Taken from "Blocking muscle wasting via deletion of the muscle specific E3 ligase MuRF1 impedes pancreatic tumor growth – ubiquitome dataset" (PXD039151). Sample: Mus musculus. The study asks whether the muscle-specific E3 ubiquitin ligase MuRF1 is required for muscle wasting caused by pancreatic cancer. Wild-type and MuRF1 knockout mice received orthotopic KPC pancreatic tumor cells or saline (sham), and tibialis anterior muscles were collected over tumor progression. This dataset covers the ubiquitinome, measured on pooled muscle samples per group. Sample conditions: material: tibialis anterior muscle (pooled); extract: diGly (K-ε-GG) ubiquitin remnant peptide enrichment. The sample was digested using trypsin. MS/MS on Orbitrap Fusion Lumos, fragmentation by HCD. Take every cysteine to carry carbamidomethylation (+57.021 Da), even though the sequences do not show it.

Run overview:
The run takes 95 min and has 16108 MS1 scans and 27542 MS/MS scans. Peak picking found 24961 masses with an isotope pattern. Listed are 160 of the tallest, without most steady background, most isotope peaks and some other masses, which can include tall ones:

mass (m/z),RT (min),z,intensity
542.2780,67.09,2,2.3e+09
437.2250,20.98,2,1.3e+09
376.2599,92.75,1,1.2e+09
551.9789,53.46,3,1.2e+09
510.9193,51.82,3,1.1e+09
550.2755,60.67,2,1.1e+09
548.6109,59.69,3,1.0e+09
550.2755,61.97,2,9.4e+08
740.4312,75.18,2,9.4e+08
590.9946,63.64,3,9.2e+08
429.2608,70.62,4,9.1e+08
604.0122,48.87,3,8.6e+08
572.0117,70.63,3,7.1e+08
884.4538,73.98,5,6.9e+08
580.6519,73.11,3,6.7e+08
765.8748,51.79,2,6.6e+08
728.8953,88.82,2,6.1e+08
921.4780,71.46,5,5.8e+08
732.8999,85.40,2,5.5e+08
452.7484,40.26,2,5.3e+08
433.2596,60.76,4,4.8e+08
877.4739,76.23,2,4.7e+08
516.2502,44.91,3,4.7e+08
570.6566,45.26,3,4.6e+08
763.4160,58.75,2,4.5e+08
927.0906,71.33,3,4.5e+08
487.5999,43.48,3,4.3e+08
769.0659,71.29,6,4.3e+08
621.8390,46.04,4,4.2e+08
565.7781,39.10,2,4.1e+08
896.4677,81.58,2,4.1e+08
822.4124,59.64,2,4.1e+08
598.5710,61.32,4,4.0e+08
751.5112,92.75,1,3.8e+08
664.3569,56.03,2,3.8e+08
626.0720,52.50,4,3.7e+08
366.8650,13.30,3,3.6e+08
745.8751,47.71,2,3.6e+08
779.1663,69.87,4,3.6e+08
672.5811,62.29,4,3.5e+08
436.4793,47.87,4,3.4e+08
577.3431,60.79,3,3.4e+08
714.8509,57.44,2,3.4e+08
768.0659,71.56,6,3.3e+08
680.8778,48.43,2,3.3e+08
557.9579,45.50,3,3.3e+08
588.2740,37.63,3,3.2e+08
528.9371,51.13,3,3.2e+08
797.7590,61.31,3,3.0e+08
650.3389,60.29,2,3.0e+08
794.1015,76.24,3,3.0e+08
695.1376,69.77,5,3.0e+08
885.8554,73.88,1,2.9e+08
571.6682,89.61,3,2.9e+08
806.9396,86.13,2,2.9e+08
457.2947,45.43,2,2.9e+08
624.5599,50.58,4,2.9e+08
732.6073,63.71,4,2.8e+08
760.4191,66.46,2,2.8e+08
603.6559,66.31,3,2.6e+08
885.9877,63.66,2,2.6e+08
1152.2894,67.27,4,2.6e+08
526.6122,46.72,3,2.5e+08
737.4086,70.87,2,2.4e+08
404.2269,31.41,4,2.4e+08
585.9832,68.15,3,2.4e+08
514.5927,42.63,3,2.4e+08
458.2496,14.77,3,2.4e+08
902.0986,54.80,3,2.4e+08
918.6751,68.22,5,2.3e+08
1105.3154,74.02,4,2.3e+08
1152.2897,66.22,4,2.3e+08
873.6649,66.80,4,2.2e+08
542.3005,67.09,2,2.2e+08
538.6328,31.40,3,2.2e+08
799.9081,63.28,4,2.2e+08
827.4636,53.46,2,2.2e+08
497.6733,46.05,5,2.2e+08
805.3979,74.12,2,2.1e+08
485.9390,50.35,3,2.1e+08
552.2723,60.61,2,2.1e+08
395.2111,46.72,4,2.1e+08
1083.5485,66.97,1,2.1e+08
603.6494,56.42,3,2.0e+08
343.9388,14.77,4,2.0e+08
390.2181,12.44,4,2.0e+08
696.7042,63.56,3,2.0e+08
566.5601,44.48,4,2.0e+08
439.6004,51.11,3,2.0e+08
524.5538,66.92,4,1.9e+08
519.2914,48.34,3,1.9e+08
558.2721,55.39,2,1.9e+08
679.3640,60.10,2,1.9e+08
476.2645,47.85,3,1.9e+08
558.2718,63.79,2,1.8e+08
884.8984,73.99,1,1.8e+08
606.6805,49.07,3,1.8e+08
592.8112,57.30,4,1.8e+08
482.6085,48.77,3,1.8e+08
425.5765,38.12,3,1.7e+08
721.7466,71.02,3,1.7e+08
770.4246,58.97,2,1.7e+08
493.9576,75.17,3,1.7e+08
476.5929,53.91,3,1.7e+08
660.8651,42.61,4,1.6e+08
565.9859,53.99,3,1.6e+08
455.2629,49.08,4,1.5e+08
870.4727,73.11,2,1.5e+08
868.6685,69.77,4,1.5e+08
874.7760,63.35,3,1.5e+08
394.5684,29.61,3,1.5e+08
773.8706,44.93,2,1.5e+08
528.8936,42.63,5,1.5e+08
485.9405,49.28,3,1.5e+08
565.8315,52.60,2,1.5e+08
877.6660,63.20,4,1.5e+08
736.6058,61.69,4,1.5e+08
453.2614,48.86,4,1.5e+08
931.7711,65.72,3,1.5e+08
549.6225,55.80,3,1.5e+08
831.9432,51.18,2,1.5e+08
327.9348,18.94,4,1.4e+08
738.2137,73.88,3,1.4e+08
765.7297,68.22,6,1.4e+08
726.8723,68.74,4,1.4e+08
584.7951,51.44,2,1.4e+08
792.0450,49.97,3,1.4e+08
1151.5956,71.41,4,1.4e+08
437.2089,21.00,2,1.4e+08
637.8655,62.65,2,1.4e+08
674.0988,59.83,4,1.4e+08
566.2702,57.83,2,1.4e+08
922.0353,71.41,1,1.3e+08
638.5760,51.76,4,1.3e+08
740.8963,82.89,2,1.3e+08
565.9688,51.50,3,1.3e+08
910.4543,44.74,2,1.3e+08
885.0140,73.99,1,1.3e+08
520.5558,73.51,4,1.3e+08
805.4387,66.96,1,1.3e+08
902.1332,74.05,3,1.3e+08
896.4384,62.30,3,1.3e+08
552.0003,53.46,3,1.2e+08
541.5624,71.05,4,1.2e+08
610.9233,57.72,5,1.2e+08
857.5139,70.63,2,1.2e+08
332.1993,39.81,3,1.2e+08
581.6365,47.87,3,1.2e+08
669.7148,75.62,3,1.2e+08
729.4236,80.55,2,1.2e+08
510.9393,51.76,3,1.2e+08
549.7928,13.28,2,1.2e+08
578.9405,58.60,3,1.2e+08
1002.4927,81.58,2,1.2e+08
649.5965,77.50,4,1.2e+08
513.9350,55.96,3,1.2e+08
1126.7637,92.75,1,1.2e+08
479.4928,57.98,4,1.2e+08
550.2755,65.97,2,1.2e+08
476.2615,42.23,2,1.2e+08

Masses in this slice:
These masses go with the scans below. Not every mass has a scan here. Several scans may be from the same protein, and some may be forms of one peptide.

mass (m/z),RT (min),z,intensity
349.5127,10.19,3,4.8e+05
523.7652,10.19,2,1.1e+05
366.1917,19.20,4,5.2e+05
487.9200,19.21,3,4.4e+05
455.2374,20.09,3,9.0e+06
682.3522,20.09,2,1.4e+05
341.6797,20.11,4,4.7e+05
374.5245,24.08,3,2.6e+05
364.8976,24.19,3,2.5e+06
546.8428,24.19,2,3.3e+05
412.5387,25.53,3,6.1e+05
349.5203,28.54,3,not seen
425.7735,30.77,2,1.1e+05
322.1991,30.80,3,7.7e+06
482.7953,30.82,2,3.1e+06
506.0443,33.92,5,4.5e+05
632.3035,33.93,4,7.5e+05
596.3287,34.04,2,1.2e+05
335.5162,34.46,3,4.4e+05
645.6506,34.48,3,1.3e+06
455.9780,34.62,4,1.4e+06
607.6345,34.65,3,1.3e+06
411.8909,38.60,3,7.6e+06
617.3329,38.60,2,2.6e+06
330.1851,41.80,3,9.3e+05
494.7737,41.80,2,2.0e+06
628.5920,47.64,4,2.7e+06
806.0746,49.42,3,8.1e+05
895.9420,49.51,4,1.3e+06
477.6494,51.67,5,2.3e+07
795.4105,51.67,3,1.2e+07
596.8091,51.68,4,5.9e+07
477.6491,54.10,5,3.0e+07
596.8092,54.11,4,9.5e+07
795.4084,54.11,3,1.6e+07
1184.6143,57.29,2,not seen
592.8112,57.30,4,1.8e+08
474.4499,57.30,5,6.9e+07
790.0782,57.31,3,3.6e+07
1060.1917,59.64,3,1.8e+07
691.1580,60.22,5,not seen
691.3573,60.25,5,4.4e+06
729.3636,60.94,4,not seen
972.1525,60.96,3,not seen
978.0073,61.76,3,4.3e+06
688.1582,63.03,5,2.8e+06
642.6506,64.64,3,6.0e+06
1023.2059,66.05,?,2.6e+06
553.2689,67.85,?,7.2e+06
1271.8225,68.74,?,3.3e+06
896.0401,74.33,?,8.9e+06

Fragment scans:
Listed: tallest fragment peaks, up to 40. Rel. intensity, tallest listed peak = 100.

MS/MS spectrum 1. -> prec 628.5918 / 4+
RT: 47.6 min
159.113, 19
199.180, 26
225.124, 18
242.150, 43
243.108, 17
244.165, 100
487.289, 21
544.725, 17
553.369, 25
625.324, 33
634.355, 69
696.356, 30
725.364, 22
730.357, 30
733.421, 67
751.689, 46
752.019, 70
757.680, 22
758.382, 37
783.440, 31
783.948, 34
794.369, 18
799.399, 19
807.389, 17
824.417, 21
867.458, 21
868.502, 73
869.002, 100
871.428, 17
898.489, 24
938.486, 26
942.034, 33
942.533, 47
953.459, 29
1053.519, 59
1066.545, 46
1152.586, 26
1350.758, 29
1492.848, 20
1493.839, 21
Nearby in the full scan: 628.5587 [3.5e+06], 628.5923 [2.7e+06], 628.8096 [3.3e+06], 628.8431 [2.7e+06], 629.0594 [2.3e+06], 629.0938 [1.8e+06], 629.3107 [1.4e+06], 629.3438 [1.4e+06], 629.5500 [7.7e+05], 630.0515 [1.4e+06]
Interpretation: VSAENQFGISKPLK[GG]SEEPVIPK - 0.85; else something else - 0.15
Assignments:
- 244.165: y2
- 553.369: y5
- 898.489: y8
- 1350.758: y11
- 783.440: y13^2
- 868.502: y15^2
- 942.034: y16^2
- 159.113: a2
- 783.948: y13^2 M+1
- 869.002: y15^2 M+1
- 942.533: y16^2 M+1
Further peaks fit a co-eluting peptide: LQQFFNHHM[Oxidation]FVLEQEEYKK, 4+, precursor 628.56. Ions: b2 242.150, y5 696.356, y6 824.417, y7 953.459, y8 1066.545

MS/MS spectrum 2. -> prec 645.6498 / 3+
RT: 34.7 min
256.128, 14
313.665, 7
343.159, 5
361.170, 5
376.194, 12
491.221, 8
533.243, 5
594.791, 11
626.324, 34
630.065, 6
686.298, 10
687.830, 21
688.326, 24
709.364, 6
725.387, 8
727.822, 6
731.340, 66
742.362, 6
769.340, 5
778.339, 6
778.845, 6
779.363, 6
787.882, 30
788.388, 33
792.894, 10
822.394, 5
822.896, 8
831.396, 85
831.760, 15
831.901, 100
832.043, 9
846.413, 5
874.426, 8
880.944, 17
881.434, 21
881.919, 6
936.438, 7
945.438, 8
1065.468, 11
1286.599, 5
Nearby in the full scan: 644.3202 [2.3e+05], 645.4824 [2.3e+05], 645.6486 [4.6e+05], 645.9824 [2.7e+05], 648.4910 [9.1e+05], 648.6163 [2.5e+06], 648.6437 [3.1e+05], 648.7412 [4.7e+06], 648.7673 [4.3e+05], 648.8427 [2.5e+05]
Interpretation: SSVSLSWSRPK[GG]DDGGSR - 0.99
Assignments:
- 376.194: y4
- 491.221: y5
- 945.438: y8
- 594.791: y10^2
- 687.830: y11^2
- 731.340: y12^2
- 787.882: y13^2
- 831.396: y14^2
- 880.944: y15^2
- 361.170: b4
- 779.363: y13-NH3^2
- 822.394: y14-H2O^2
- 822.896: y14-NH3^2
- 256.128: b3-H2O
- 343.159: b4-H2O
- 688.326: y11^2 M+1
- 788.388: y13^2 M+1
- 831.901: y14^2 M+1

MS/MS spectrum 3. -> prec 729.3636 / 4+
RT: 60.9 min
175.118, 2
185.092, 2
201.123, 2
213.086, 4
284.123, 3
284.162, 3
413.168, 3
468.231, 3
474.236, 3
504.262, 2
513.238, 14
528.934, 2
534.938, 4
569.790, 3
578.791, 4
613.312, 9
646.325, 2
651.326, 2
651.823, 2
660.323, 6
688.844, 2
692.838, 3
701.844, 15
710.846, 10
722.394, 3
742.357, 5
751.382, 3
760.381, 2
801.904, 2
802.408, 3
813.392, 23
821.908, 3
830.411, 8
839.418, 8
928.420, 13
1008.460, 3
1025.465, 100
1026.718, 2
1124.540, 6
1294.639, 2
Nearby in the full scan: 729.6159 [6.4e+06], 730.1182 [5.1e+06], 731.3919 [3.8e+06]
Interpretation: HNKTQITTTMYTVTGLVPDAEYQFR - 0.99
Assignments:
- 175.118: y1
- 613.312: y4
- 742.357: y5
- 813.392: y6
- 928.420: y7
- 1025.465: y8
- 513.238: y8^2
- 1124.540: y9
- 1294.639: y11
- 722.394: b6
- 578.791: b10^2
- 660.323: b11^2
- 710.846: b12^2
- 474.236: b12^3
- 760.381: b13^2
- 839.418: b15^2
- 504.262: b9-H2O^2
- 569.790: b10-H2O^2
- 651.326: b11-H2O^2
- 701.844: b12-H2O^2
- 751.382: b13-H2O^2
- 801.904: b14-H2O^2
- 830.411: b15-H2O^2
- 185.092: int(PD-CO)
- 201.123: int(TV)
- 213.086: int(PD)
- 284.123: int(PDA)
- 413.168: int(PDAE)
- 651.823: b11-H2O^2 M+1
- 802.408: b14-H2O^2 M+1

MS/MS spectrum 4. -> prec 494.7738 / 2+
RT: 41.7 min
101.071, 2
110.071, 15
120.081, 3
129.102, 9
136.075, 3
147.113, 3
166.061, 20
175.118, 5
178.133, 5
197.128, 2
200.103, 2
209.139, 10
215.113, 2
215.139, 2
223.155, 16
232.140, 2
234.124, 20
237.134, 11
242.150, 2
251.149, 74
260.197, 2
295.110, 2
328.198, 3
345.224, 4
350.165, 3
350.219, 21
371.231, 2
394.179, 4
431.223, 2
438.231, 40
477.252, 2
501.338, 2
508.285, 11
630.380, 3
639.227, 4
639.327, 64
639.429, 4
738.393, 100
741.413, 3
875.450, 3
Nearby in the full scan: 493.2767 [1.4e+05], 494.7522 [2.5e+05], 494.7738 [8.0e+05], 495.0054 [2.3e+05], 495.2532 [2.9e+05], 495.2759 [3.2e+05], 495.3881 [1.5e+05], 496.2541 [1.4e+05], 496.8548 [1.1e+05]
Interpretation: LHVMYIGR - 0.99
Assignments:
- 175.118: y1
- 232.140: y2
- 345.224: y3
- 508.285: y4
- 639.327: y5
- 738.393: y6
- 875.450: y7
- 438.231: y7^2
- 251.149: b2
- 350.219: b3
- 215.113: y2-NH3
- 328.198: y3-NH3
- 223.155: a2
- 209.139: int(HV-CO)
- 237.134: int(HV)
- 295.110: int(MY)
- 394.179: int(VMY)
- 110.071: immonium H
- 136.075: immonium Y

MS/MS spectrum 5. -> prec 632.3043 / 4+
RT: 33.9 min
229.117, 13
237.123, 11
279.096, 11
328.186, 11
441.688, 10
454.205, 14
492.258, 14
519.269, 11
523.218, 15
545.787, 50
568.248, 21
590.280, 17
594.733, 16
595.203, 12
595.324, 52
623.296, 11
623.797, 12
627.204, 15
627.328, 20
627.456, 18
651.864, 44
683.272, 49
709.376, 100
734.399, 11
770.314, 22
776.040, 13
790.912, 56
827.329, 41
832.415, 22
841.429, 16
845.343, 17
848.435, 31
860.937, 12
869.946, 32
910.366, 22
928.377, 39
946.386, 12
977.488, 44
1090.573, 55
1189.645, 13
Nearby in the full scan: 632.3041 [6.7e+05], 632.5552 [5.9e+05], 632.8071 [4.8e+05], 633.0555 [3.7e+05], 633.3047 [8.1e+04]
Interpretation: EADRNDSGTYDLVLENK[GG]CGKK - 0.90; else EADRNDSGTYDLVLENKCGK[GG]K - 0.10
The peaks do not settle the modification site.
Assignments, taking the likeliest candidate:
- 492.258: y4
- 734.399: y5
- 848.435: y6
- 977.488: y7
- 1090.573: y8
- 545.787: y8^2
- 1189.645: y9
- 595.324: y9^2
- 651.864: y10^2
- 709.376: y11^2
- 790.912: y12^2
- 841.429: y13^2
- 869.946: y14^2
- 776.040: y19^3
- 845.343: b8
- 946.386: b9
- 832.415: y13-H2O^2
- 860.937: y14-H2O^2
- 454.205: b4-H2O
- 568.248: b5-H2O
- 683.272: b6-H2O
- 770.314: b7-H2O
- 827.329: b8-H2O
- 928.377: b9-H2O
- 229.117: int(DL)
- 279.096: int(YD)
- 328.186: int(DLV)

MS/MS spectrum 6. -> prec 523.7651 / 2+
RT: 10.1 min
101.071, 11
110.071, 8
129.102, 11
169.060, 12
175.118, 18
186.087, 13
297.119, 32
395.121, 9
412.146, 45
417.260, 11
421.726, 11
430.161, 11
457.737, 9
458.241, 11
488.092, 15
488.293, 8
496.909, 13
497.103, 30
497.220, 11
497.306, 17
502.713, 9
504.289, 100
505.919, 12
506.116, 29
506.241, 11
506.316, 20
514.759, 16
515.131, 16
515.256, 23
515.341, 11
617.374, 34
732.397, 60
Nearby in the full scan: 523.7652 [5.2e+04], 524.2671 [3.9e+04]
Interpretation: EGQDISK[GG]R - 0.99
Assignments:
- 175.118: y1
- 417.260: y2
- 504.289: y3
- 617.374: y4
- 732.397: y5
- 430.161: b4
- 421.726: y6-H2O^2
- 169.060: b2-H2O
- 297.119: b3-H2O
- 412.146: b4-H2O
- 514.759: precursor-H2O^2
- 515.256: precursor-NH3^2
- 186.087: int(GQ)
- 101.071: immonium Q

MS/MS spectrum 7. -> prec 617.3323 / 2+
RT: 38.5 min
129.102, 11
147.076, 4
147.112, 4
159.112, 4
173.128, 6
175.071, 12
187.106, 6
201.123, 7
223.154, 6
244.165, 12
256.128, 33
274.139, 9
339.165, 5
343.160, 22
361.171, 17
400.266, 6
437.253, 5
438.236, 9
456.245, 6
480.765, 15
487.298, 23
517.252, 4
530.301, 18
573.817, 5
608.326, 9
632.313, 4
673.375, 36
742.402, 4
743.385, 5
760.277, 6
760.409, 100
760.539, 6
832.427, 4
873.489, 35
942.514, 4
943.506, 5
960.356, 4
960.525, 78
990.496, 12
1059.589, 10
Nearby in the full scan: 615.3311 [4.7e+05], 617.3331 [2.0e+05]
Against scan 2, the neutral mass is about 701.28 Da lighter. Shared peaks include scan 2's b4. Moved by the same mass, divided by the ion's charge: that scan's y8 to 244.165 (y2 here), y13^2 to 437.253 (y7^2 here), y14^2 to 480.765 (y8^2 here), y15^2 to 530.301 (y9^2 here).
Interpretation: SSVSLSWSRPK - 0.99
Assignments:
- 147.112: y1
- 244.165: y2
- 400.266: y3
- 487.298: y4
- 673.375: y5
- 760.409: y6
- 873.489: y7
- 437.253: y7^2
- 960.525: y8
- 480.765: y8^2
- 1059.589: y9
- 530.301: y9^2
- 573.817: y10^2
- 175.071: b2
- 274.139: b3
- 361.171: b4
- 990.496: b9
- 129.102: y1-H2O
- 742.402: y6-H2O
- 743.385: y6-NH3
- 942.514: y8-H2O
- 943.506: y8-NH3
- 256.128: b3-H2O
- 343.160: b4-H2O
- 456.245: b5-H2O
- 147.076: a2
- 608.326: precursor-H2O^2
- 159.112: int(SV-CO)
- 173.128: int(SL-CO)
- 187.106: int(SV)
- 201.123: int(SL)
- 517.252: int(SWSR)

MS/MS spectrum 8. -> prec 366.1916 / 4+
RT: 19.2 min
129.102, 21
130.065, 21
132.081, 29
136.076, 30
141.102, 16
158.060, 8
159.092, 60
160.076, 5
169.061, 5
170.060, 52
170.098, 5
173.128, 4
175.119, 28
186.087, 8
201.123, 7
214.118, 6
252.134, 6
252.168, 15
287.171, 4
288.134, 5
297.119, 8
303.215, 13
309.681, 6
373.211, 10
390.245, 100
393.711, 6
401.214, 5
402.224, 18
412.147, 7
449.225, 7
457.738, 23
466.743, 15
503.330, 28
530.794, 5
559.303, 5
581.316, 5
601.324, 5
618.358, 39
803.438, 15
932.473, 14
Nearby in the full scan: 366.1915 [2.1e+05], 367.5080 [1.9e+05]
Interpretation: WTK[GG]EGQDISKR - 0.99
Assignments:
- 175.119: y1
- 303.215: y2
- 390.245: y3
- 503.330: y4
- 252.168: y4^2
- 618.358: y5
- 309.681: y5^2
- 803.438: y7
- 402.224: y7^2
- 932.473: y8
- 466.743: y8^2
- 288.134: b2
- 601.324: y5-NH3
- 393.711: y7-NH3^2
- 457.738: y8-H2O^2
- 173.128: int(IS-CO)
- 186.087: int(GQ)
- 201.123: int(IS)
- 159.092: immonium W

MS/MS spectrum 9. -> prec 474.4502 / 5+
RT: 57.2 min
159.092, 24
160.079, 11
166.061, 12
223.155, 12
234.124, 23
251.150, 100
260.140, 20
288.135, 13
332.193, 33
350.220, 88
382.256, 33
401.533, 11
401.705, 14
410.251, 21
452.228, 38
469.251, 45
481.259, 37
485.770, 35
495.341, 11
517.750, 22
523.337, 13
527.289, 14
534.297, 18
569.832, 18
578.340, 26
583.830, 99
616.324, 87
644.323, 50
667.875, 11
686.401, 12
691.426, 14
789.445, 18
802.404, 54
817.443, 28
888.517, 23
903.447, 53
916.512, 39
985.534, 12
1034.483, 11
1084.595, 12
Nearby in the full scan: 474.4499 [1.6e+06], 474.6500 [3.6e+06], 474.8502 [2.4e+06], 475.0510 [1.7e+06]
Interpretation: LHVMYIGRPVPAMTWFHGQK - 0.99
Assignments:
- 332.193: y3
- 469.251: y4
- 616.324: y5
- 802.404: y6
- 401.705: y6^2
- 903.447: y7
- 452.228: y7^2
- 1034.483: y8
- 517.750: y8^2
- 401.533: y10^3
- 251.150: b2
- 350.220: b3
- 481.259: b4
- 644.323: b5
- 485.770: b8^2
- 534.297: b9^2
- 583.830: b10^2
- 667.875: b12^2
- 223.155: a2
- 260.140: int(TW-CO)
- 288.135: int(TW)
- 410.251: int(GRPV)
- 159.092: immonium W

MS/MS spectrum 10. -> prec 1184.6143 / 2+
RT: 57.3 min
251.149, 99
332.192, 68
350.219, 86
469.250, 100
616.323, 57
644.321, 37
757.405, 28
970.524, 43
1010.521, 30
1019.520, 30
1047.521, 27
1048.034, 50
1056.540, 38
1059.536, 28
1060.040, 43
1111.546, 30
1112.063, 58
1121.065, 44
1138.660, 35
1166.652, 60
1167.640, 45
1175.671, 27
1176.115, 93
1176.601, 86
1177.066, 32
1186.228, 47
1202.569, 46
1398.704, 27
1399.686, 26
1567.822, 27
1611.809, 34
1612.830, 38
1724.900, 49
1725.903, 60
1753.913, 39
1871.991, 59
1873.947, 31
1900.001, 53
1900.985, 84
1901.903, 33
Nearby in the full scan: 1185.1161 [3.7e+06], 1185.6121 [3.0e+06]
The same neutral mass as scan 9, in a different charge state and at about the same time. Recurring here: scan 9's b2, b3, b5, y3, y4 and y5.
Interpretation: LHVMYIGRPVPAMTWFHGQK - 0.99
Assignments:
- 332.192: y3
- 469.250: y4
- 616.323: y5
- 1202.569: y10
- 1398.704: y12
- 1611.809: y14
- 1724.900: y15
- 1059.536: y18^2
- 251.149: b2
- 350.219: b3
- 644.321: b5
- 757.405: b6
- 970.524: b8
- 1166.652: b10
- 1900.001: b16
- 1047.521: b18^2
- 1111.546: b19^2
- 1010.521: b17-NH3^2
- 1176.115: precursor-NH3^2
- 1060.040: y18^2 M+1
- 1725.903: y15 M+1

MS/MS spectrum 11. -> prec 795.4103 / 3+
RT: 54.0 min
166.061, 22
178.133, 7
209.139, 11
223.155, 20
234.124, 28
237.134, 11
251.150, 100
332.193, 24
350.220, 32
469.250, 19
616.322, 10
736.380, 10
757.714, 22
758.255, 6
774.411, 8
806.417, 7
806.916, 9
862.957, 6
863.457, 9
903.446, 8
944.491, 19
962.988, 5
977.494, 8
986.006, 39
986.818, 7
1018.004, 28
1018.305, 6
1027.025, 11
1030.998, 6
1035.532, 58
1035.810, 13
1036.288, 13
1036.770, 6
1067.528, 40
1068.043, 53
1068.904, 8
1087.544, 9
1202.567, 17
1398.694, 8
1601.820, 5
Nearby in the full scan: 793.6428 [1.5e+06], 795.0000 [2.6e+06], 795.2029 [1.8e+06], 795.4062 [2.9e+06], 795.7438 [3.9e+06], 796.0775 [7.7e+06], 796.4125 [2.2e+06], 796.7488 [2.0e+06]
Compared with scan 9, this peptide measures about 15.99 Da heavier. Shared peaks include scan 9's b2, b3, y3, y4, y5 and y7.
Interpretation: LHVM[Oxidation]YIGRPVPAMTWFHGQK - 0.99
Assignments:
- 332.193: y3
- 469.250: y4
- 616.322: y5
- 903.446: y7
- 1202.567: y10
- 1398.694: y12
- 806.417: y14^2
- 862.957: y15^2
- 944.491: y16^2
- 1018.004: y17^2
- 1067.528: y18^2
- 757.714: y19^3
- 251.150: b2
- 350.220: b3
- 1027.025: b17^2
- 986.006: y17-CH4SO^2
- 223.155: a2
- 209.139: int(HV-CO)
- 237.134: int(HV)
- 806.916: y14^2 M+1
- 863.457: y15^2 M+1

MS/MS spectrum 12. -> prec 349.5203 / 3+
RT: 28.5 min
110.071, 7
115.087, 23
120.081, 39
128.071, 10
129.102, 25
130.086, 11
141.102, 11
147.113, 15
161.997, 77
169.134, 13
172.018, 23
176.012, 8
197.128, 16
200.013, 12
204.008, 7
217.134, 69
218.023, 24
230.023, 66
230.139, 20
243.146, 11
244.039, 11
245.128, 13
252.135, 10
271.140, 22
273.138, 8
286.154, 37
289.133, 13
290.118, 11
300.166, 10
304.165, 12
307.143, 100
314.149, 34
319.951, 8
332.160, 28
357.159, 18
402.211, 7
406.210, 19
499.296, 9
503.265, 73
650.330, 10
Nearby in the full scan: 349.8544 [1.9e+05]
Interpretation: GK[GG]PFPVCK - 0.99
Assignments:
- 147.113: y1
- 307.143: y2
- 406.210: y3
- 503.265: y4
- 252.135: y4^2
- 650.330: y5
- 300.166: b2
- 129.102: y1-H2O
- 130.086: y1-NH3
- 289.133: y2-H2O
- 290.118: y2-NH3
- 357.159: int(PVC)
- 120.081: immonium F

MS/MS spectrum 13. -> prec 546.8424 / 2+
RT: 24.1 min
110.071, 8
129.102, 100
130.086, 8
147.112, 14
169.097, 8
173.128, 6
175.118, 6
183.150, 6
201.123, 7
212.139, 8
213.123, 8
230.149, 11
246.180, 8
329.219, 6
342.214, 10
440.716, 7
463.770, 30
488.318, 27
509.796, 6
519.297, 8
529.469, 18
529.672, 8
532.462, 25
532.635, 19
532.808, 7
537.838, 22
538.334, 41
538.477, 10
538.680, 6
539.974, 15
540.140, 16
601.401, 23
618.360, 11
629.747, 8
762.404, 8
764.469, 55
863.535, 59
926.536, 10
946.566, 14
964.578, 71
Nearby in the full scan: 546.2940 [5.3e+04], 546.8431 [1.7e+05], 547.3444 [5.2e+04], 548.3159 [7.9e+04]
Interpretation: KTVYIK[GG]VK - 0.99
Assignments:
- 147.112: y1
- 246.180: y2
- 488.318: y3
- 601.401: y4
- 764.469: y5
- 863.535: y6
- 964.578: y7
- 230.149: b2
- 329.219: b3
- 946.566: b7
- 129.102: y1-H2O
- 130.086: y1-NH3
- 212.139: b2-H2O
- 213.123: b2-NH3
- 537.838: precursor-H2O^2
- 538.334: precursor-NH3^2
- 173.128: int(TV-CO)
- 201.123: int(TV)
- 342.214: int(K[GG]V)
- 618.360: int(VYIK[GG])

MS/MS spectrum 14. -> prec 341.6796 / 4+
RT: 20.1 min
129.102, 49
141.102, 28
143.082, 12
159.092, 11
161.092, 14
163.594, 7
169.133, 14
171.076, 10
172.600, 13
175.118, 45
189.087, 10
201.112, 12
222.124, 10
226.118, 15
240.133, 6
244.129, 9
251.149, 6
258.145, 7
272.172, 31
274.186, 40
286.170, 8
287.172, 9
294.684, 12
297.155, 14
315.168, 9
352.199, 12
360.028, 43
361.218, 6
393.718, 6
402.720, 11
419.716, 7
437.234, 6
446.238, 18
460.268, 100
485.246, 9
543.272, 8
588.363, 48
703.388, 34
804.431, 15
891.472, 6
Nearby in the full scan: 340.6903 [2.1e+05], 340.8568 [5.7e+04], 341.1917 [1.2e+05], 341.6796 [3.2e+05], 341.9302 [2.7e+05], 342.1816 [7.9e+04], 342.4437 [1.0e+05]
Interpretation: K[GG]ETSTDKWVR - 0.99
Assignments:
- 175.118: y1
- 274.186: y2
- 460.268: y3
- 588.363: y4
- 294.684: y4^2
- 703.388: y5
- 352.199: y5^2
- 804.431: y6
- 402.720: y6^2
- 891.472: y7
- 446.238: y7^2
- 222.124: y3-NH3^2
- 286.170: y4-NH3^2
- 393.718: y6-H2O^2
- 437.234: y7-H2O^2
- 161.092: int(TS-CO)
- 171.076: int(TS-H2O)
- 189.087: int(TS)
- 244.129: int(DK)
- 159.092: immonium W

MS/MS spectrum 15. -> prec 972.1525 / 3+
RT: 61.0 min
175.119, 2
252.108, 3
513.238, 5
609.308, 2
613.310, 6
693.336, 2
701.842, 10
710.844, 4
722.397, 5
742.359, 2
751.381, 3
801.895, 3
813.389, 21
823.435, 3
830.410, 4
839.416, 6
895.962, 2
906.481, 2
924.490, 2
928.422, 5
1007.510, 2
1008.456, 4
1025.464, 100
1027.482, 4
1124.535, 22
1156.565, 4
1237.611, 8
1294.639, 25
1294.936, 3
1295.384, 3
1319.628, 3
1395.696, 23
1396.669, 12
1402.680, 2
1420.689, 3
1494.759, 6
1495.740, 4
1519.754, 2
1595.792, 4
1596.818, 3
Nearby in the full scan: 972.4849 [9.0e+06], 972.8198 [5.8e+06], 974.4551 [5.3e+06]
The same neutral mass as scan 3, at another charge and at about the same time. Recurring here: that scan's y4, y5, y6, y7, y8, y8^2, y9 and y11.
Interpretation: HNKTQITTTMYTVTGLVPDAEYQFR - 0.99
Assignments:
- 175.119: y1
- 613.310: y4
- 742.359: y5
- 813.389: y6
- 928.422: y7
- 1025.464: y8
- 513.238: y8^2
- 1124.535: y9
- 1237.611: y10
- 1294.639: y11
- 1395.696: y12
- 1494.759: y13
- 1595.792: y14
- 252.108: b2
- 609.308: b5
- 722.397: b6
- 823.435: b7
- 924.490: b8
- 1156.565: b10
- 1319.628: b11
- 1420.689: b12
- 710.844: b12^2
- 1519.754: b13
- 839.416: b15^2
- 895.962: b16^2
- 1008.456: y8-NH3
- 906.481: b8-H2O
- 1007.510: b9-H2O
- 1402.680: b12-H2O
- 701.842: b12-H2O^2
- 751.381: b13-H2O^2
- 801.895: b14-H2O^2
- 830.410: b15-H2O^2

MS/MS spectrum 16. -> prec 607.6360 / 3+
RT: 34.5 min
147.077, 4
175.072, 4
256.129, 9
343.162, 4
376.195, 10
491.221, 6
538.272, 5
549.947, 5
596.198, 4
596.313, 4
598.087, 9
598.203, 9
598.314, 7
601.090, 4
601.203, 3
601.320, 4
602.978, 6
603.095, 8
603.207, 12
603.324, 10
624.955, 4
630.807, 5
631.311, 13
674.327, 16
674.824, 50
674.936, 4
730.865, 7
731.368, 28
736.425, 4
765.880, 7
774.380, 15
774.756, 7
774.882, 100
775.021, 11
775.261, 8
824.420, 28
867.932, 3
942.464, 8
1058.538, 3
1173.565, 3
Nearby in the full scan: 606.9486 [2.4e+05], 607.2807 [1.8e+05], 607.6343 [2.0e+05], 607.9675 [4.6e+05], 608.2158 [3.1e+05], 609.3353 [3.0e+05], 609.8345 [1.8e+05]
Compared with scan 2, this peptide measures about 114.04 Da lighter. The peaks in common include that scan's y4 and y5. Moved by the same mass, divided by the ion's charge: scan 2's y11^2 to 630.807, y12^2 to 674.327, y13^2 to 730.865, y14^2 to 774.380.
Interpretation: SSVSLSWSRPKDDGGSR - 0.90
Assignments:
- 376.195: y4
- 491.221: y5
- 630.807: y11^2
- 674.327: y12^2
- 730.865: y13^2
- 774.380: y14^2
- 175.072: b2
- 256.129: b3-H2O
- 343.162: b4-H2O
- 147.077: a2

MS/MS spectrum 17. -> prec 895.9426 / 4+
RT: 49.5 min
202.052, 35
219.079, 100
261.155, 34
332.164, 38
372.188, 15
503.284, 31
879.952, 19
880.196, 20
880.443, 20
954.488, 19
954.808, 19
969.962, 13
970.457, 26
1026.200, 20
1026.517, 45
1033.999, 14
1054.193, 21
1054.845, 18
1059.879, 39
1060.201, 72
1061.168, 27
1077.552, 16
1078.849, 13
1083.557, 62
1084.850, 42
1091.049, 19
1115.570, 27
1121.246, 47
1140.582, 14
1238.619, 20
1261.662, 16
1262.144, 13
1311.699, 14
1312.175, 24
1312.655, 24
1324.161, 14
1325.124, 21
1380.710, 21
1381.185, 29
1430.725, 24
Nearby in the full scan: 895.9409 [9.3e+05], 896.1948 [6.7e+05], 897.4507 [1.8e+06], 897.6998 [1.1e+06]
Interpretation: AM[Oxidation]IATSETHTELVIKEADRNDSGTYDLVLENK selected as M+1 - 0.85; else something else - 0.15
Assignments:
- 261.155: y2
- 503.284: y4
- 1238.619: y11
- 969.962: y17^2
- 1033.999: y18^2
- 1430.725: y25^2
- 1083.557: y29^3
- 1121.246: y30^3
- 219.079: b2
- 332.164: b3
- 372.188: y3-H2O
- 1077.552: y9-NH3
- 970.457: b18-NH3^2

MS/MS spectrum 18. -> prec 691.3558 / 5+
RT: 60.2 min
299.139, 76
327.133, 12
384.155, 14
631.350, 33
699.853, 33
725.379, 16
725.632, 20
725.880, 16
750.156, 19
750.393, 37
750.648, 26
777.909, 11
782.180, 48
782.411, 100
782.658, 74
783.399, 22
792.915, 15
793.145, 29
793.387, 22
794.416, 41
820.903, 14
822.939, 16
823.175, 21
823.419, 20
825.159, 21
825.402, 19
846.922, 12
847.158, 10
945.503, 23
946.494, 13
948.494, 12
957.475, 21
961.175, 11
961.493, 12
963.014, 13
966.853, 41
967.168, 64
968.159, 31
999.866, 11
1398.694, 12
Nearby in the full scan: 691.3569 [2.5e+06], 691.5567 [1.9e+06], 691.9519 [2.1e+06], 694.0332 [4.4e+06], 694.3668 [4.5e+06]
Interpretation: YYGAVGSTLRLHVM[Oxidation]YIGRPVPAMTWFHGQK selected as M+1 - 0.30; else something else - 0.70
Assignments:
- 1398.694: y12
- 699.853: y12^2
- 777.909: y13^2
- 966.853: y25^3
- 999.866: y26^3
- 327.133: b2
- 384.155: b3
- 299.139: a2

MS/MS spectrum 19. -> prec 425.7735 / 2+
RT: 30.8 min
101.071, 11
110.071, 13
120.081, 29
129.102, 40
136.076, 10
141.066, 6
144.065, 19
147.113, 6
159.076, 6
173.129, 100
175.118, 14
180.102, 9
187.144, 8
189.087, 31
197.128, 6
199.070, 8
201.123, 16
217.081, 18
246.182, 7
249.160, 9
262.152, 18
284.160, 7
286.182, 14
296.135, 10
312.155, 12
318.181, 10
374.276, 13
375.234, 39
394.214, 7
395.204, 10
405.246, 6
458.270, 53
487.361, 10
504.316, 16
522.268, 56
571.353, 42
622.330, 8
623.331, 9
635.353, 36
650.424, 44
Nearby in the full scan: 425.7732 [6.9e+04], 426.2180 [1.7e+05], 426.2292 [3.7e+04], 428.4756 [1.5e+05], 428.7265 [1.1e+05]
Interpretation: TVYIKVK - 0.99
Assignments:
- 147.113: y1
- 246.182: y2
- 374.276: y3
- 487.361: y4
- 650.424: y5
- 201.123: b2
- 129.102: y1-H2O
- 173.129: a2
- 504.316: int(VYIK)
- 136.076: immonium Y

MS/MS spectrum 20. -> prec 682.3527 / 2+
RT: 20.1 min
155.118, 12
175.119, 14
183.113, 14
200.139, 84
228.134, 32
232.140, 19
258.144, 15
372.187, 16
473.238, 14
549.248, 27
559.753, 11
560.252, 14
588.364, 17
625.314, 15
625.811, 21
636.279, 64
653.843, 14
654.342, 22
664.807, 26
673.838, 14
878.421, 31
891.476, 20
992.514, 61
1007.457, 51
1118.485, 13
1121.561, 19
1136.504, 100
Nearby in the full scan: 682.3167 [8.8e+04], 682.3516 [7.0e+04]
Same neutral mass as scan 14, at another charge and at about the same time. The peaks in common include scan 14's y1, y4 and y7.
Interpretation: K[GG]ETSTDKWVR - 0.99
Assignments:
- 175.119: y1
- 588.364: y4
- 891.476: y7
- 992.514: y8
- 1121.561: y9
- 372.187: b2
- 473.238: b3
- 673.838: precursor-NH3^2

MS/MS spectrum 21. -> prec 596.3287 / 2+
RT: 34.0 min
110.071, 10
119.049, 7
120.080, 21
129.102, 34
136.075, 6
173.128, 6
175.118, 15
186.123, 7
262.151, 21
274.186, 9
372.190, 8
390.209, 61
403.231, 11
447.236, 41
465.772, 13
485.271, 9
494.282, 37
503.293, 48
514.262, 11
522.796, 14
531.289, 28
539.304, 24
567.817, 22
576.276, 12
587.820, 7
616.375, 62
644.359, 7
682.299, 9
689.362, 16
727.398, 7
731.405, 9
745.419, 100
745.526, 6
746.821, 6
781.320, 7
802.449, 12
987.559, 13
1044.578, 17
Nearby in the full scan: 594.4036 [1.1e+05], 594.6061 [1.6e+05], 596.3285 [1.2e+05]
Interpretation: FGK[GG]ELIQSR - 0.99
Assignments:
- 175.118: y1
- 262.151: y2
- 390.209: y3
- 503.293: y4
- 616.375: y5
- 745.419: y6
- 987.559: y7
- 494.282: y7^2
- 1044.578: y8
- 522.796: y8^2
- 447.236: b3
- 576.276: b4
- 689.362: b5
- 802.449: b6
- 372.190: int(K[GG]E)
- 485.271: int(K[GG]EL)
- 120.080: immonium F

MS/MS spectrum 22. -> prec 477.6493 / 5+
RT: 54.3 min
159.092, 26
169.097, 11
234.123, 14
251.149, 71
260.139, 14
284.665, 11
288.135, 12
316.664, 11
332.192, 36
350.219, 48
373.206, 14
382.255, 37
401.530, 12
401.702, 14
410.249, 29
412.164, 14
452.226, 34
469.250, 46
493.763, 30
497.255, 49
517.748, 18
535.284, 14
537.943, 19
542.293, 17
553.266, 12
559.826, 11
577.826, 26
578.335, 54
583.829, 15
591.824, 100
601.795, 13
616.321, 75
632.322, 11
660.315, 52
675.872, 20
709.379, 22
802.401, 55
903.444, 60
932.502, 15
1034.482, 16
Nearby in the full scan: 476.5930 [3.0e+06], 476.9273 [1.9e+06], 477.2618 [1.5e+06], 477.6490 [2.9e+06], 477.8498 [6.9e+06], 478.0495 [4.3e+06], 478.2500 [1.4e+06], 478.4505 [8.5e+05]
The same neutral mass as scan 11, at another charge and at about the same time. Shared peaks include that scan's b2, b3, y3, y4, y5 and y7.
Interpretation: LHVM[Oxidation]YIGRPVPAMTWFHGQK - 0.99
Assignments:
- 332.192: y3
- 469.250: y4
- 616.321: y5
- 802.401: y6
- 401.702: y6^2
- 903.444: y7
- 452.226: y7^2
- 1034.482: y8
- 517.748: y8^2
- 553.266: y9^2
- 601.795: y10^2
- 401.530: y10^3
- 537.943: y14^3
- 251.149: b2
- 350.219: b3
- 497.255: b4
- 660.315: b5
- 493.763: b8^2
- 542.293: b9^2
- 591.824: b10^2
- 675.872: b12^2
- 632.322: a5
- 169.097: int(PA)
- 260.139: int(TW-CO)
- 288.135: int(TW)
- 410.249: int(GRPV)
- 159.092: immonium W

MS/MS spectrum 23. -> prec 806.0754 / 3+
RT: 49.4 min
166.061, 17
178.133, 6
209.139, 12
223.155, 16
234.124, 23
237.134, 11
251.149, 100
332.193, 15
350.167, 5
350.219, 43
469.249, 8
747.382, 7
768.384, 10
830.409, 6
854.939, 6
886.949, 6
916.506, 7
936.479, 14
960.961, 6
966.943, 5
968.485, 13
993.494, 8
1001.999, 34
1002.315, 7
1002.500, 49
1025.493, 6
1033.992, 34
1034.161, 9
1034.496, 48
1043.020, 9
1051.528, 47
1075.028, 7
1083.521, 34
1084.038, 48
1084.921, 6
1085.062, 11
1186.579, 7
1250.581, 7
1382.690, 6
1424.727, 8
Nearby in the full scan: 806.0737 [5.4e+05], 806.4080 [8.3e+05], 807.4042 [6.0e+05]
Interpretation: LHVMYIGRPVPAM[Oxidation]TW[Dioxidation]FHGQK - 0.30; else something else - 0.70
Assignments:
- 332.193: y3
- 469.249: y4
- 1250.581: y10
- 830.409: y14^2
- 886.949: y15^2
- 968.485: y16^2
- 1033.992: y17^2
- 1083.521: y18^2
- 768.384: y19^3
- 251.149: b2
- 350.219: b3
- 1043.020: b17^2
- 1382.690: y12-CH4SO
- 936.479: y16-CH4SO^2
- 1001.999: y17-CH4SO^2
- 1025.493: y17-NH3^2
- 1075.028: y18-NH3^2
- 1034.496: b17-NH3^2
- 223.155: a2
- 209.139: int(HV-CO)
- 237.134: int(HV)
- 1002.500: y17-CH4SO^2 M+1

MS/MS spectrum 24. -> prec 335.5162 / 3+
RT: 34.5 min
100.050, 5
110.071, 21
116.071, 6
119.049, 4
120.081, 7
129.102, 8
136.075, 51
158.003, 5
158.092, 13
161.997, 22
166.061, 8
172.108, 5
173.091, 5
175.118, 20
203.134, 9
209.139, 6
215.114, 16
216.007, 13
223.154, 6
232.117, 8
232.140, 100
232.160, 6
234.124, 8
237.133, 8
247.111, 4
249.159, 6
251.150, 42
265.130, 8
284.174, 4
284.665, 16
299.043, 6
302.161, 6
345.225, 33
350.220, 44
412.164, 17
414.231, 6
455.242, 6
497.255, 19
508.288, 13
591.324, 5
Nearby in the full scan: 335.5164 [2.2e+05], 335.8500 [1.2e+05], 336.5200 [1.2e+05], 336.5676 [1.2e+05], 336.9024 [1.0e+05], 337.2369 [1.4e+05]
Relative to scan 4, this peptide measures about 15.99 Da heavier. The peaks in common include scan 4's b2, b3, y1, y2, y3 and y4.
Interpretation: LHVM[Oxidation]YIGR - 0.99
Assignments:
- 175.118: y1
- 232.140: y2
- 345.225: y3
- 508.288: y4
- 251.150: b2
- 350.220: b3
- 497.255: b4
- 158.092: y1-NH3
- 215.114: y2-NH3
- 591.324: y5-CH4SO
- 223.154: a2
- 209.139: int(HV-CO)
- 237.133: int(HV)
- 247.111: int(VM[Oxidation])
- 110.071: immonium H
- 136.075: immonium Y

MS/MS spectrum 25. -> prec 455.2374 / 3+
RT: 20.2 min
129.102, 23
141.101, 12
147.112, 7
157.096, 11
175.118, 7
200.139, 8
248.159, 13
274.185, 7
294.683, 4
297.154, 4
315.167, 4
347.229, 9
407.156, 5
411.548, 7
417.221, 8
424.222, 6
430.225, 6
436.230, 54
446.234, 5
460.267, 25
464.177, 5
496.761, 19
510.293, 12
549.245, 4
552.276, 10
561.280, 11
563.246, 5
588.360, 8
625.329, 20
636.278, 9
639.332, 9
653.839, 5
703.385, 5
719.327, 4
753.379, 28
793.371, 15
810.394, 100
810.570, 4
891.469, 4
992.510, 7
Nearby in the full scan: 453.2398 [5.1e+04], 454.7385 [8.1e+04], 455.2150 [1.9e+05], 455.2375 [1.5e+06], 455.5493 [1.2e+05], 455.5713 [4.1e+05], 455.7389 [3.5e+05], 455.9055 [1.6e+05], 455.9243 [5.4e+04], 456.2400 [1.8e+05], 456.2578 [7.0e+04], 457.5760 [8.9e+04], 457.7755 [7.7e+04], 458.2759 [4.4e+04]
Same neutral mass as scan 20, at another charge and at about the same time. The peaks in common include scan 20's y1, y4, y7 and y8.
Interpretation: K[GG]ETSTDKWVR - 0.99
Assignments:
- 175.118: y1
- 274.185: y2
- 460.267: y3
- 588.360: y4
- 294.683: y4^2
- 703.385: y5
- 891.469: y7
- 446.234: y7^2
- 992.510: y8
- 496.761: y8^2
- 561.280: y9^2
- 552.276: y9-H2O^2

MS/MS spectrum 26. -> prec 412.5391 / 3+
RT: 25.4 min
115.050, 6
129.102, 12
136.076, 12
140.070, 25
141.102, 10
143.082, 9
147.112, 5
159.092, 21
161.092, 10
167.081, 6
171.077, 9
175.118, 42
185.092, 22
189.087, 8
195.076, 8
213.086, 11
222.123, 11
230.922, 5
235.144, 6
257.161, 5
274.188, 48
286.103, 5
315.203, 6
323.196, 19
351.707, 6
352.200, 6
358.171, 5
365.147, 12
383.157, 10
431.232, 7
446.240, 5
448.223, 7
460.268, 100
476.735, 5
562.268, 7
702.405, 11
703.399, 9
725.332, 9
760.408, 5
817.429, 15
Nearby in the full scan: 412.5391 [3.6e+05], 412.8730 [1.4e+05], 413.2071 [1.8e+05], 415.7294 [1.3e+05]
Relative to scan 14, this peptide measures about 128.09 Da lighter. The peaks in common include scan 14's y1, y2 and y3.
Interpretation: ETSTDK[GG]WVR - 0.99
Assignments:
- 175.118: y1
- 274.188: y2
- 460.268: y3
- 702.405: y4
- 351.707: y4^2
- 817.429: y5
- 257.161: y2-NH3
- 222.123: y3-NH3^2
- 213.086: b2-H2O
- 161.092: int(TS-CO)
- 171.077: int(TS-H2O)
- 189.087: int(TS)
- 358.171: int(DK[GG])
- 159.092: immonium W

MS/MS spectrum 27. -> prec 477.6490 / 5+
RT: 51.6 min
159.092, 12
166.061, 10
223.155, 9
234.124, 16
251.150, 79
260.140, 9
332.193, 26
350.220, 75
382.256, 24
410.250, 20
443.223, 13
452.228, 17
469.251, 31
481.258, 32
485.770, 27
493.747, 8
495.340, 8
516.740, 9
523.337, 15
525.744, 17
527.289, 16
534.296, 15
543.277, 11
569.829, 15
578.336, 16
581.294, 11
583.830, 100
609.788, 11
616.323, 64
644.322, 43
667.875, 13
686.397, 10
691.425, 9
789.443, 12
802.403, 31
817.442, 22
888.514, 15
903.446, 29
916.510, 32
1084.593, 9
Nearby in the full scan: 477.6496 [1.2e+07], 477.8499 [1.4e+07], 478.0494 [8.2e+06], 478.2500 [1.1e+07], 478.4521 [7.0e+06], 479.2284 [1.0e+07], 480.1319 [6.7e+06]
Same neutral mass as scan 11, at another charge, but 2 min earlier. A modification may sit on another residue here, which would move the fragments between the two sites. Recurring here: that scan's b2, b3, y3, y4, y5 and y7.
Interpretation: LHVMYIGRPVPAM[Oxidation]TWFHGQK - 0.99
Assignments:
- 332.193: y3
- 469.251: y4
- 616.323: y5
- 802.403: y6
- 903.446: y7
- 452.228: y7^2
- 525.744: y8^2
- 609.788: y10^2
- 543.277: y14^3
- 251.150: b2
- 350.220: b3
- 481.258: b4
- 644.322: b5
- 485.770: b8^2
- 534.296: b9^2
- 583.830: b10^2
- 667.875: b12^2
- 443.223: y7-H2O^2
- 493.747: y8-CH4SO^2
- 516.740: y8-H2O^2
- 223.155: a2
- 410.250: int(GRPV)
- 159.092: immonium W

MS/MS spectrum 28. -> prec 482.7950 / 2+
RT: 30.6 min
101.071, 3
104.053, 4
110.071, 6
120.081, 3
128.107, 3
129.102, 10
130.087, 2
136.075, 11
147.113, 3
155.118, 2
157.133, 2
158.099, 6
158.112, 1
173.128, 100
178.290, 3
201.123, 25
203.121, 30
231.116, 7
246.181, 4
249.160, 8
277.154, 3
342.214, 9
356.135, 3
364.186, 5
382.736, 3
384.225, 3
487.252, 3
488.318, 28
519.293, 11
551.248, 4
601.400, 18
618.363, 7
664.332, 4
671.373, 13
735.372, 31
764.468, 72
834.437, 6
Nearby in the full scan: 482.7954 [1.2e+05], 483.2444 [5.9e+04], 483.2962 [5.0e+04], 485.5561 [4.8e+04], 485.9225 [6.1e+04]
Compared with scan 19, the neutral mass is about 114.04 Da heavier. Shared peaks include scan 19's b2, y1 and y2. Shifted by that mass: that scan's y3 to 488.318, y4 to 601.400, y5 to 764.468.
Interpretation: TVYIK[GG]VK - 0.99
Assignments:
- 147.113: y1
- 246.181: y2
- 488.318: y3
- 601.400: y4
- 764.468: y5
- 382.736: y5^2
- 201.123: b2
- 364.186: b3
- 129.102: y1-H2O
- 130.087: y1-NH3
- 173.128: a2
- 249.160: int(YI-CO)
- 277.154: int(YI)
- 342.214: int(K[GG]V)
- 519.293: int(YIK[GG])
- 618.363: int(VYIK[GG])
- 136.075: immonium Y

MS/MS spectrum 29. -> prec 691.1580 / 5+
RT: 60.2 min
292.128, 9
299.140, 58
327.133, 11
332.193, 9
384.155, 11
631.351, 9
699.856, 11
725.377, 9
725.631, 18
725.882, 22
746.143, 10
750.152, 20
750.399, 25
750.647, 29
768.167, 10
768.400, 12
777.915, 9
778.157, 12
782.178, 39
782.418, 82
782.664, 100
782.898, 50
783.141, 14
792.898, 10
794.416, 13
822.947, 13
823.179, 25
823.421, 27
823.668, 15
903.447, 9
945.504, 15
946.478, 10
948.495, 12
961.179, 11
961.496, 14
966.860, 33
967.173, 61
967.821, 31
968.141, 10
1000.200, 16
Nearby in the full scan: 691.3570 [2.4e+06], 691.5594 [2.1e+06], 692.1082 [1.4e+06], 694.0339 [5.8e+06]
Interpretation: YYGAVGSTLRLHVM[Oxidation]YIGRPVPAMTWFHGQK - 0.60; else something else - 0.40
Assignments:
- 332.193: y3
- 903.447: y7
- 699.856: y12^2
- 327.133: b2
- 384.155: b3
- 782.898: b14^2
- 299.140: a2

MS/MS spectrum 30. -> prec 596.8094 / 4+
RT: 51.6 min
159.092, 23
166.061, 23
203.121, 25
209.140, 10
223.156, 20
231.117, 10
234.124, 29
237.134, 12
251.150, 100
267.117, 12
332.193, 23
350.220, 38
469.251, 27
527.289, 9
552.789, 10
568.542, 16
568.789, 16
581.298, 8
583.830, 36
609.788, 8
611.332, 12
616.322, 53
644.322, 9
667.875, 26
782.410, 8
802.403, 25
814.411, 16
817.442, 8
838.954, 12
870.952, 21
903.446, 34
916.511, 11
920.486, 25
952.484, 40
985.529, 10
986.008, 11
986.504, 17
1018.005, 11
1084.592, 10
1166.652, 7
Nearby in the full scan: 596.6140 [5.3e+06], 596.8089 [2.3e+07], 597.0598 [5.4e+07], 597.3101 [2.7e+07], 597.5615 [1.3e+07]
The same neutral mass as scan 27, at another charge and at about the same time. Recurring here: that scan's b10^2, b12^2, y3, y4, y5, y6, y7 and y10^2.
Interpretation: LHVMYIGRPVPAM[Oxidation]TWFHGQK - 0.99
Assignments:
- 332.193: y3
- 469.251: y4
- 616.322: y5
- 802.403: y6
- 903.446: y7
- 609.788: y10^2
- 814.411: y14^2
- 870.952: y15^2
- 952.484: y16^2
- 1018.005: y17^2
- 568.542: y19^4
- 251.150: b2
- 350.220: b3
- 644.322: b5
- 1166.652: b10
- 583.830: b10^2
- 667.875: b12^2
- 782.410: y14-CH4SO^2
- 838.954: y15-CH4SO^2
- 920.486: y16-CH4SO^2
- 986.008: y17-CH4SO^2
- 223.156: a2
- 203.121: int(VM-CO)
- 209.140: int(HV-CO)
- 231.117: int(VM)
- 237.134: int(HV)
- 159.092: immonium W
- 568.789: y19^4 M+1
- 986.504: y17-CH4SO^2 M+1

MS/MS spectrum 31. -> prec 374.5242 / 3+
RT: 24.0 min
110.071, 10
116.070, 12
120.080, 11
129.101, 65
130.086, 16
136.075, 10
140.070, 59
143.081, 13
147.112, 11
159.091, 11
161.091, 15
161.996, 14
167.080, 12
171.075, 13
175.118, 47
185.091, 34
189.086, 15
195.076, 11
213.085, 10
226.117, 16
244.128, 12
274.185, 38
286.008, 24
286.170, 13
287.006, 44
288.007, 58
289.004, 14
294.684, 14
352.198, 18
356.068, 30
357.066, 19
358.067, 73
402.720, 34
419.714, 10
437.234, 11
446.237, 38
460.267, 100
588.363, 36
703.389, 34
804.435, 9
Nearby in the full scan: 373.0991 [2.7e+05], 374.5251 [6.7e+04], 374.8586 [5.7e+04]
Against scan 26, the neutral mass is about 114.04 Da lighter. The peaks in common include that scan's y1, y2 and y3. Shifted by that mass, divided by the ion's charge: scan 26's y4 to 588.363, y4^2 to 294.684, y5 to 703.389.
Interpretation: ETSTDKWVR - 0.99
Assignments:
- 175.118: y1
- 274.185: y2
- 460.267: y3
- 588.363: y4
- 294.684: y4^2
- 703.389: y5
- 352.198: y5^2
- 804.435: y6
- 402.720: y6^2
- 446.237: y7^2
- 286.170: y4-NH3^2
- 437.234: y7-H2O^2
- 213.085: b2-H2O
- 159.091: immonium W

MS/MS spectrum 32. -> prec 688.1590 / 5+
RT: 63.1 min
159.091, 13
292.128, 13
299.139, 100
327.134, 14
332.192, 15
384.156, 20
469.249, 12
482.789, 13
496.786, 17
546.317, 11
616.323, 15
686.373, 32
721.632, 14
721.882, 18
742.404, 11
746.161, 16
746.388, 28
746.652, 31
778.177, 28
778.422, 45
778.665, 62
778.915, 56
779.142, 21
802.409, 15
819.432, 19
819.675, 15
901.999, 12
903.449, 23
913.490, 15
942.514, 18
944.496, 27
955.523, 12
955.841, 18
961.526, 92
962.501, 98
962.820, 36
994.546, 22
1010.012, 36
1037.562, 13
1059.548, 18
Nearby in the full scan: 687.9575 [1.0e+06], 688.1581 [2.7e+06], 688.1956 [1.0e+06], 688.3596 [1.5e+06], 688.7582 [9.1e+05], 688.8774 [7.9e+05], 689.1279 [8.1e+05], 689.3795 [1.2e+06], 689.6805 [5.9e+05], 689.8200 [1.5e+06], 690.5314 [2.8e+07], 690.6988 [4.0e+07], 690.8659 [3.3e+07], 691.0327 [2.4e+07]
Interpretation: YYGAVGSTLRLHVMYIGRPVPAMTWFHGQK selected as M+1 - 0.90
Assignments:
- 332.192: y3
- 469.249: y4
- 616.323: y5
- 802.409: y6
- 903.449: y7
- 944.496: y16^2
- 1010.012: y17^2
- 1059.548: y18^2
- 913.490: y23^3
- 942.514: y24^3
- 961.526: y25^3
- 994.546: y26^3
- 327.134: b2
- 384.156: b3
- 299.139: a2
- 292.128: int(YGA)
- 159.091: immonium W

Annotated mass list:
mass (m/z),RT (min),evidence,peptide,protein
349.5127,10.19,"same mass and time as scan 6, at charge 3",EGQDISK[GG]R,Ttn
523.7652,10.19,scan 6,EGQDISK[GG]R,Ttn
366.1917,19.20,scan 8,WTK[GG]EGQDISKR,Ttn
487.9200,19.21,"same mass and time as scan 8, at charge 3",WTK[GG]EGQDISKR,Ttn
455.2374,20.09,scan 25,K[GG]ETSTDKWVR,Ttn
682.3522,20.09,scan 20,K[GG]ETSTDKWVR,Ttn
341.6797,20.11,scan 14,K[GG]ETSTDKWVR,Ttn
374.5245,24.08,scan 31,ETSTDKWVR,Ttn
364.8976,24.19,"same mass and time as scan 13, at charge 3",KTVYIK[GG]VK,Ttn
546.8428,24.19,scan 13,KTVYIK[GG]VK,Ttn
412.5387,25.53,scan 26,ETSTDK[GG]WVR,Ttn
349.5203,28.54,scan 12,GK[GG]PFPVCK,Ttn
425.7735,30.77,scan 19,TVYIKVK,Ttn
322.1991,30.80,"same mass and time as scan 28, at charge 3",TVYIK[GG]VK,Ttn
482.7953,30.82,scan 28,TVYIK[GG]VK,Ttn
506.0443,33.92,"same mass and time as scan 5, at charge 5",EADRNDSGTYDLVLENK[GG]CGKK (site uncertain),Ttn
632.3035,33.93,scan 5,EADRNDSGTYDLVLENK[GG]CGKK (site uncertain),Ttn
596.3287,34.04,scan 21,FGK[GG]ELIQSR,Ttn
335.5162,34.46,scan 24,LHVM[Oxidation]YIGR,Ttn
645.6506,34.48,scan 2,SSVSLSWSRPK[GG]DDGGSR,Ttn
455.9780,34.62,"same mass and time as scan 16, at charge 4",SSVSLSWSRPKDDGGSR,Ttn
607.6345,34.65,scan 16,SSVSLSWSRPKDDGGSR,Ttn
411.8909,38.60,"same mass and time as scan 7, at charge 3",SSVSLSWSRPK,Ttn
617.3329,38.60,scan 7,SSVSLSWSRPK,Ttn
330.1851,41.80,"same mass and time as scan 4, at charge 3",LHVMYIGR,Ttn
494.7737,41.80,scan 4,LHVMYIGR,Ttn
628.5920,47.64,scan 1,VSAENQFGISKPLK[GG]SEEPVIPK,Ttn
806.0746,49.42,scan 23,LHVMYIGRPVPAM[Oxidation]TW[Dioxidation]FHGQK (only a guess),"Ttn, if the peptide is right"
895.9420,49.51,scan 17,AM[Oxidation]IATSETHTELVIKEADRNDSGTYDLVLENK selected as M+1,Ttn
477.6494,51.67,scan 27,LHVMYIGRPVPAM[Oxidation]TWFHGQK,Ttn
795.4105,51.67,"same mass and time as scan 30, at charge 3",LHVMYIGRPVPAM[Oxidation]TWFHGQK,Ttn
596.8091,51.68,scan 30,LHVMYIGRPVPAM[Oxidation]TWFHGQK,Ttn
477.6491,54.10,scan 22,LHVM[Oxidation]YIGRPVPAMTWFHGQK,Ttn
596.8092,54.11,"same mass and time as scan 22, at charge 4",LHVM[Oxidation]YIGRPVPAMTWFHGQK,Ttn
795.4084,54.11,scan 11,LHVM[Oxidation]YIGRPVPAMTWFHGQK,Ttn
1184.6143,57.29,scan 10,LHVMYIGRPVPAMTWFHGQK,Ttn
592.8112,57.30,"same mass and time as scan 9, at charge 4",LHVMYIGRPVPAMTWFHGQK,Ttn
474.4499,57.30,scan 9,LHVMYIGRPVPAMTWFHGQK,Ttn
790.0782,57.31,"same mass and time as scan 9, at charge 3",LHVMYIGRPVPAMTWFHGQK,Ttn
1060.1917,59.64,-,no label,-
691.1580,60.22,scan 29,YYGAVGSTLRLHVM[Oxidation]YIGRPVPAMTWFHGQK (uncertain),"Ttn, if the peptide is right"
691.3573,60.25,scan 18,YYGAVGSTLRLHVM[Oxidation]YIGRPVPAMTWFHGQK selected as M+1 (only a guess),"Ttn, if the peptide is right"
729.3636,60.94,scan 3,HNKTQITTTMYTVTGLVPDAEYQFR,Ttn
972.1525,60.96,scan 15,HNKTQITTTMYTVTGLVPDAEYQFR,Ttn
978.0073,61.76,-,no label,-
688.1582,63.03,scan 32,YYGAVGSTLRLHVMYIGRPVPAMTWFHGQK selected as M+1,Ttn
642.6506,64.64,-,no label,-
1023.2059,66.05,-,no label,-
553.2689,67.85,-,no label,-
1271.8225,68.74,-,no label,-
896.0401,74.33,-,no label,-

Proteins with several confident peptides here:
- Scans 1, 2, 3, 4, 5, 6, 7, 8, 9, 10, 11, 12, 13, 14, 15, 16, 17, 19, 20, 21, 22, 24, 25, 26, 27, 28, 30, 31 and 32: 17 peptides of Titin (Ttn, A2ASS6). These scans cover residues 31951-32012, 32091-32112, 32133-32149, 32158-32192, 32358-32366 and 32427-32456 of its 35213 residues. Scans 18, 23 and 29 may belong here too.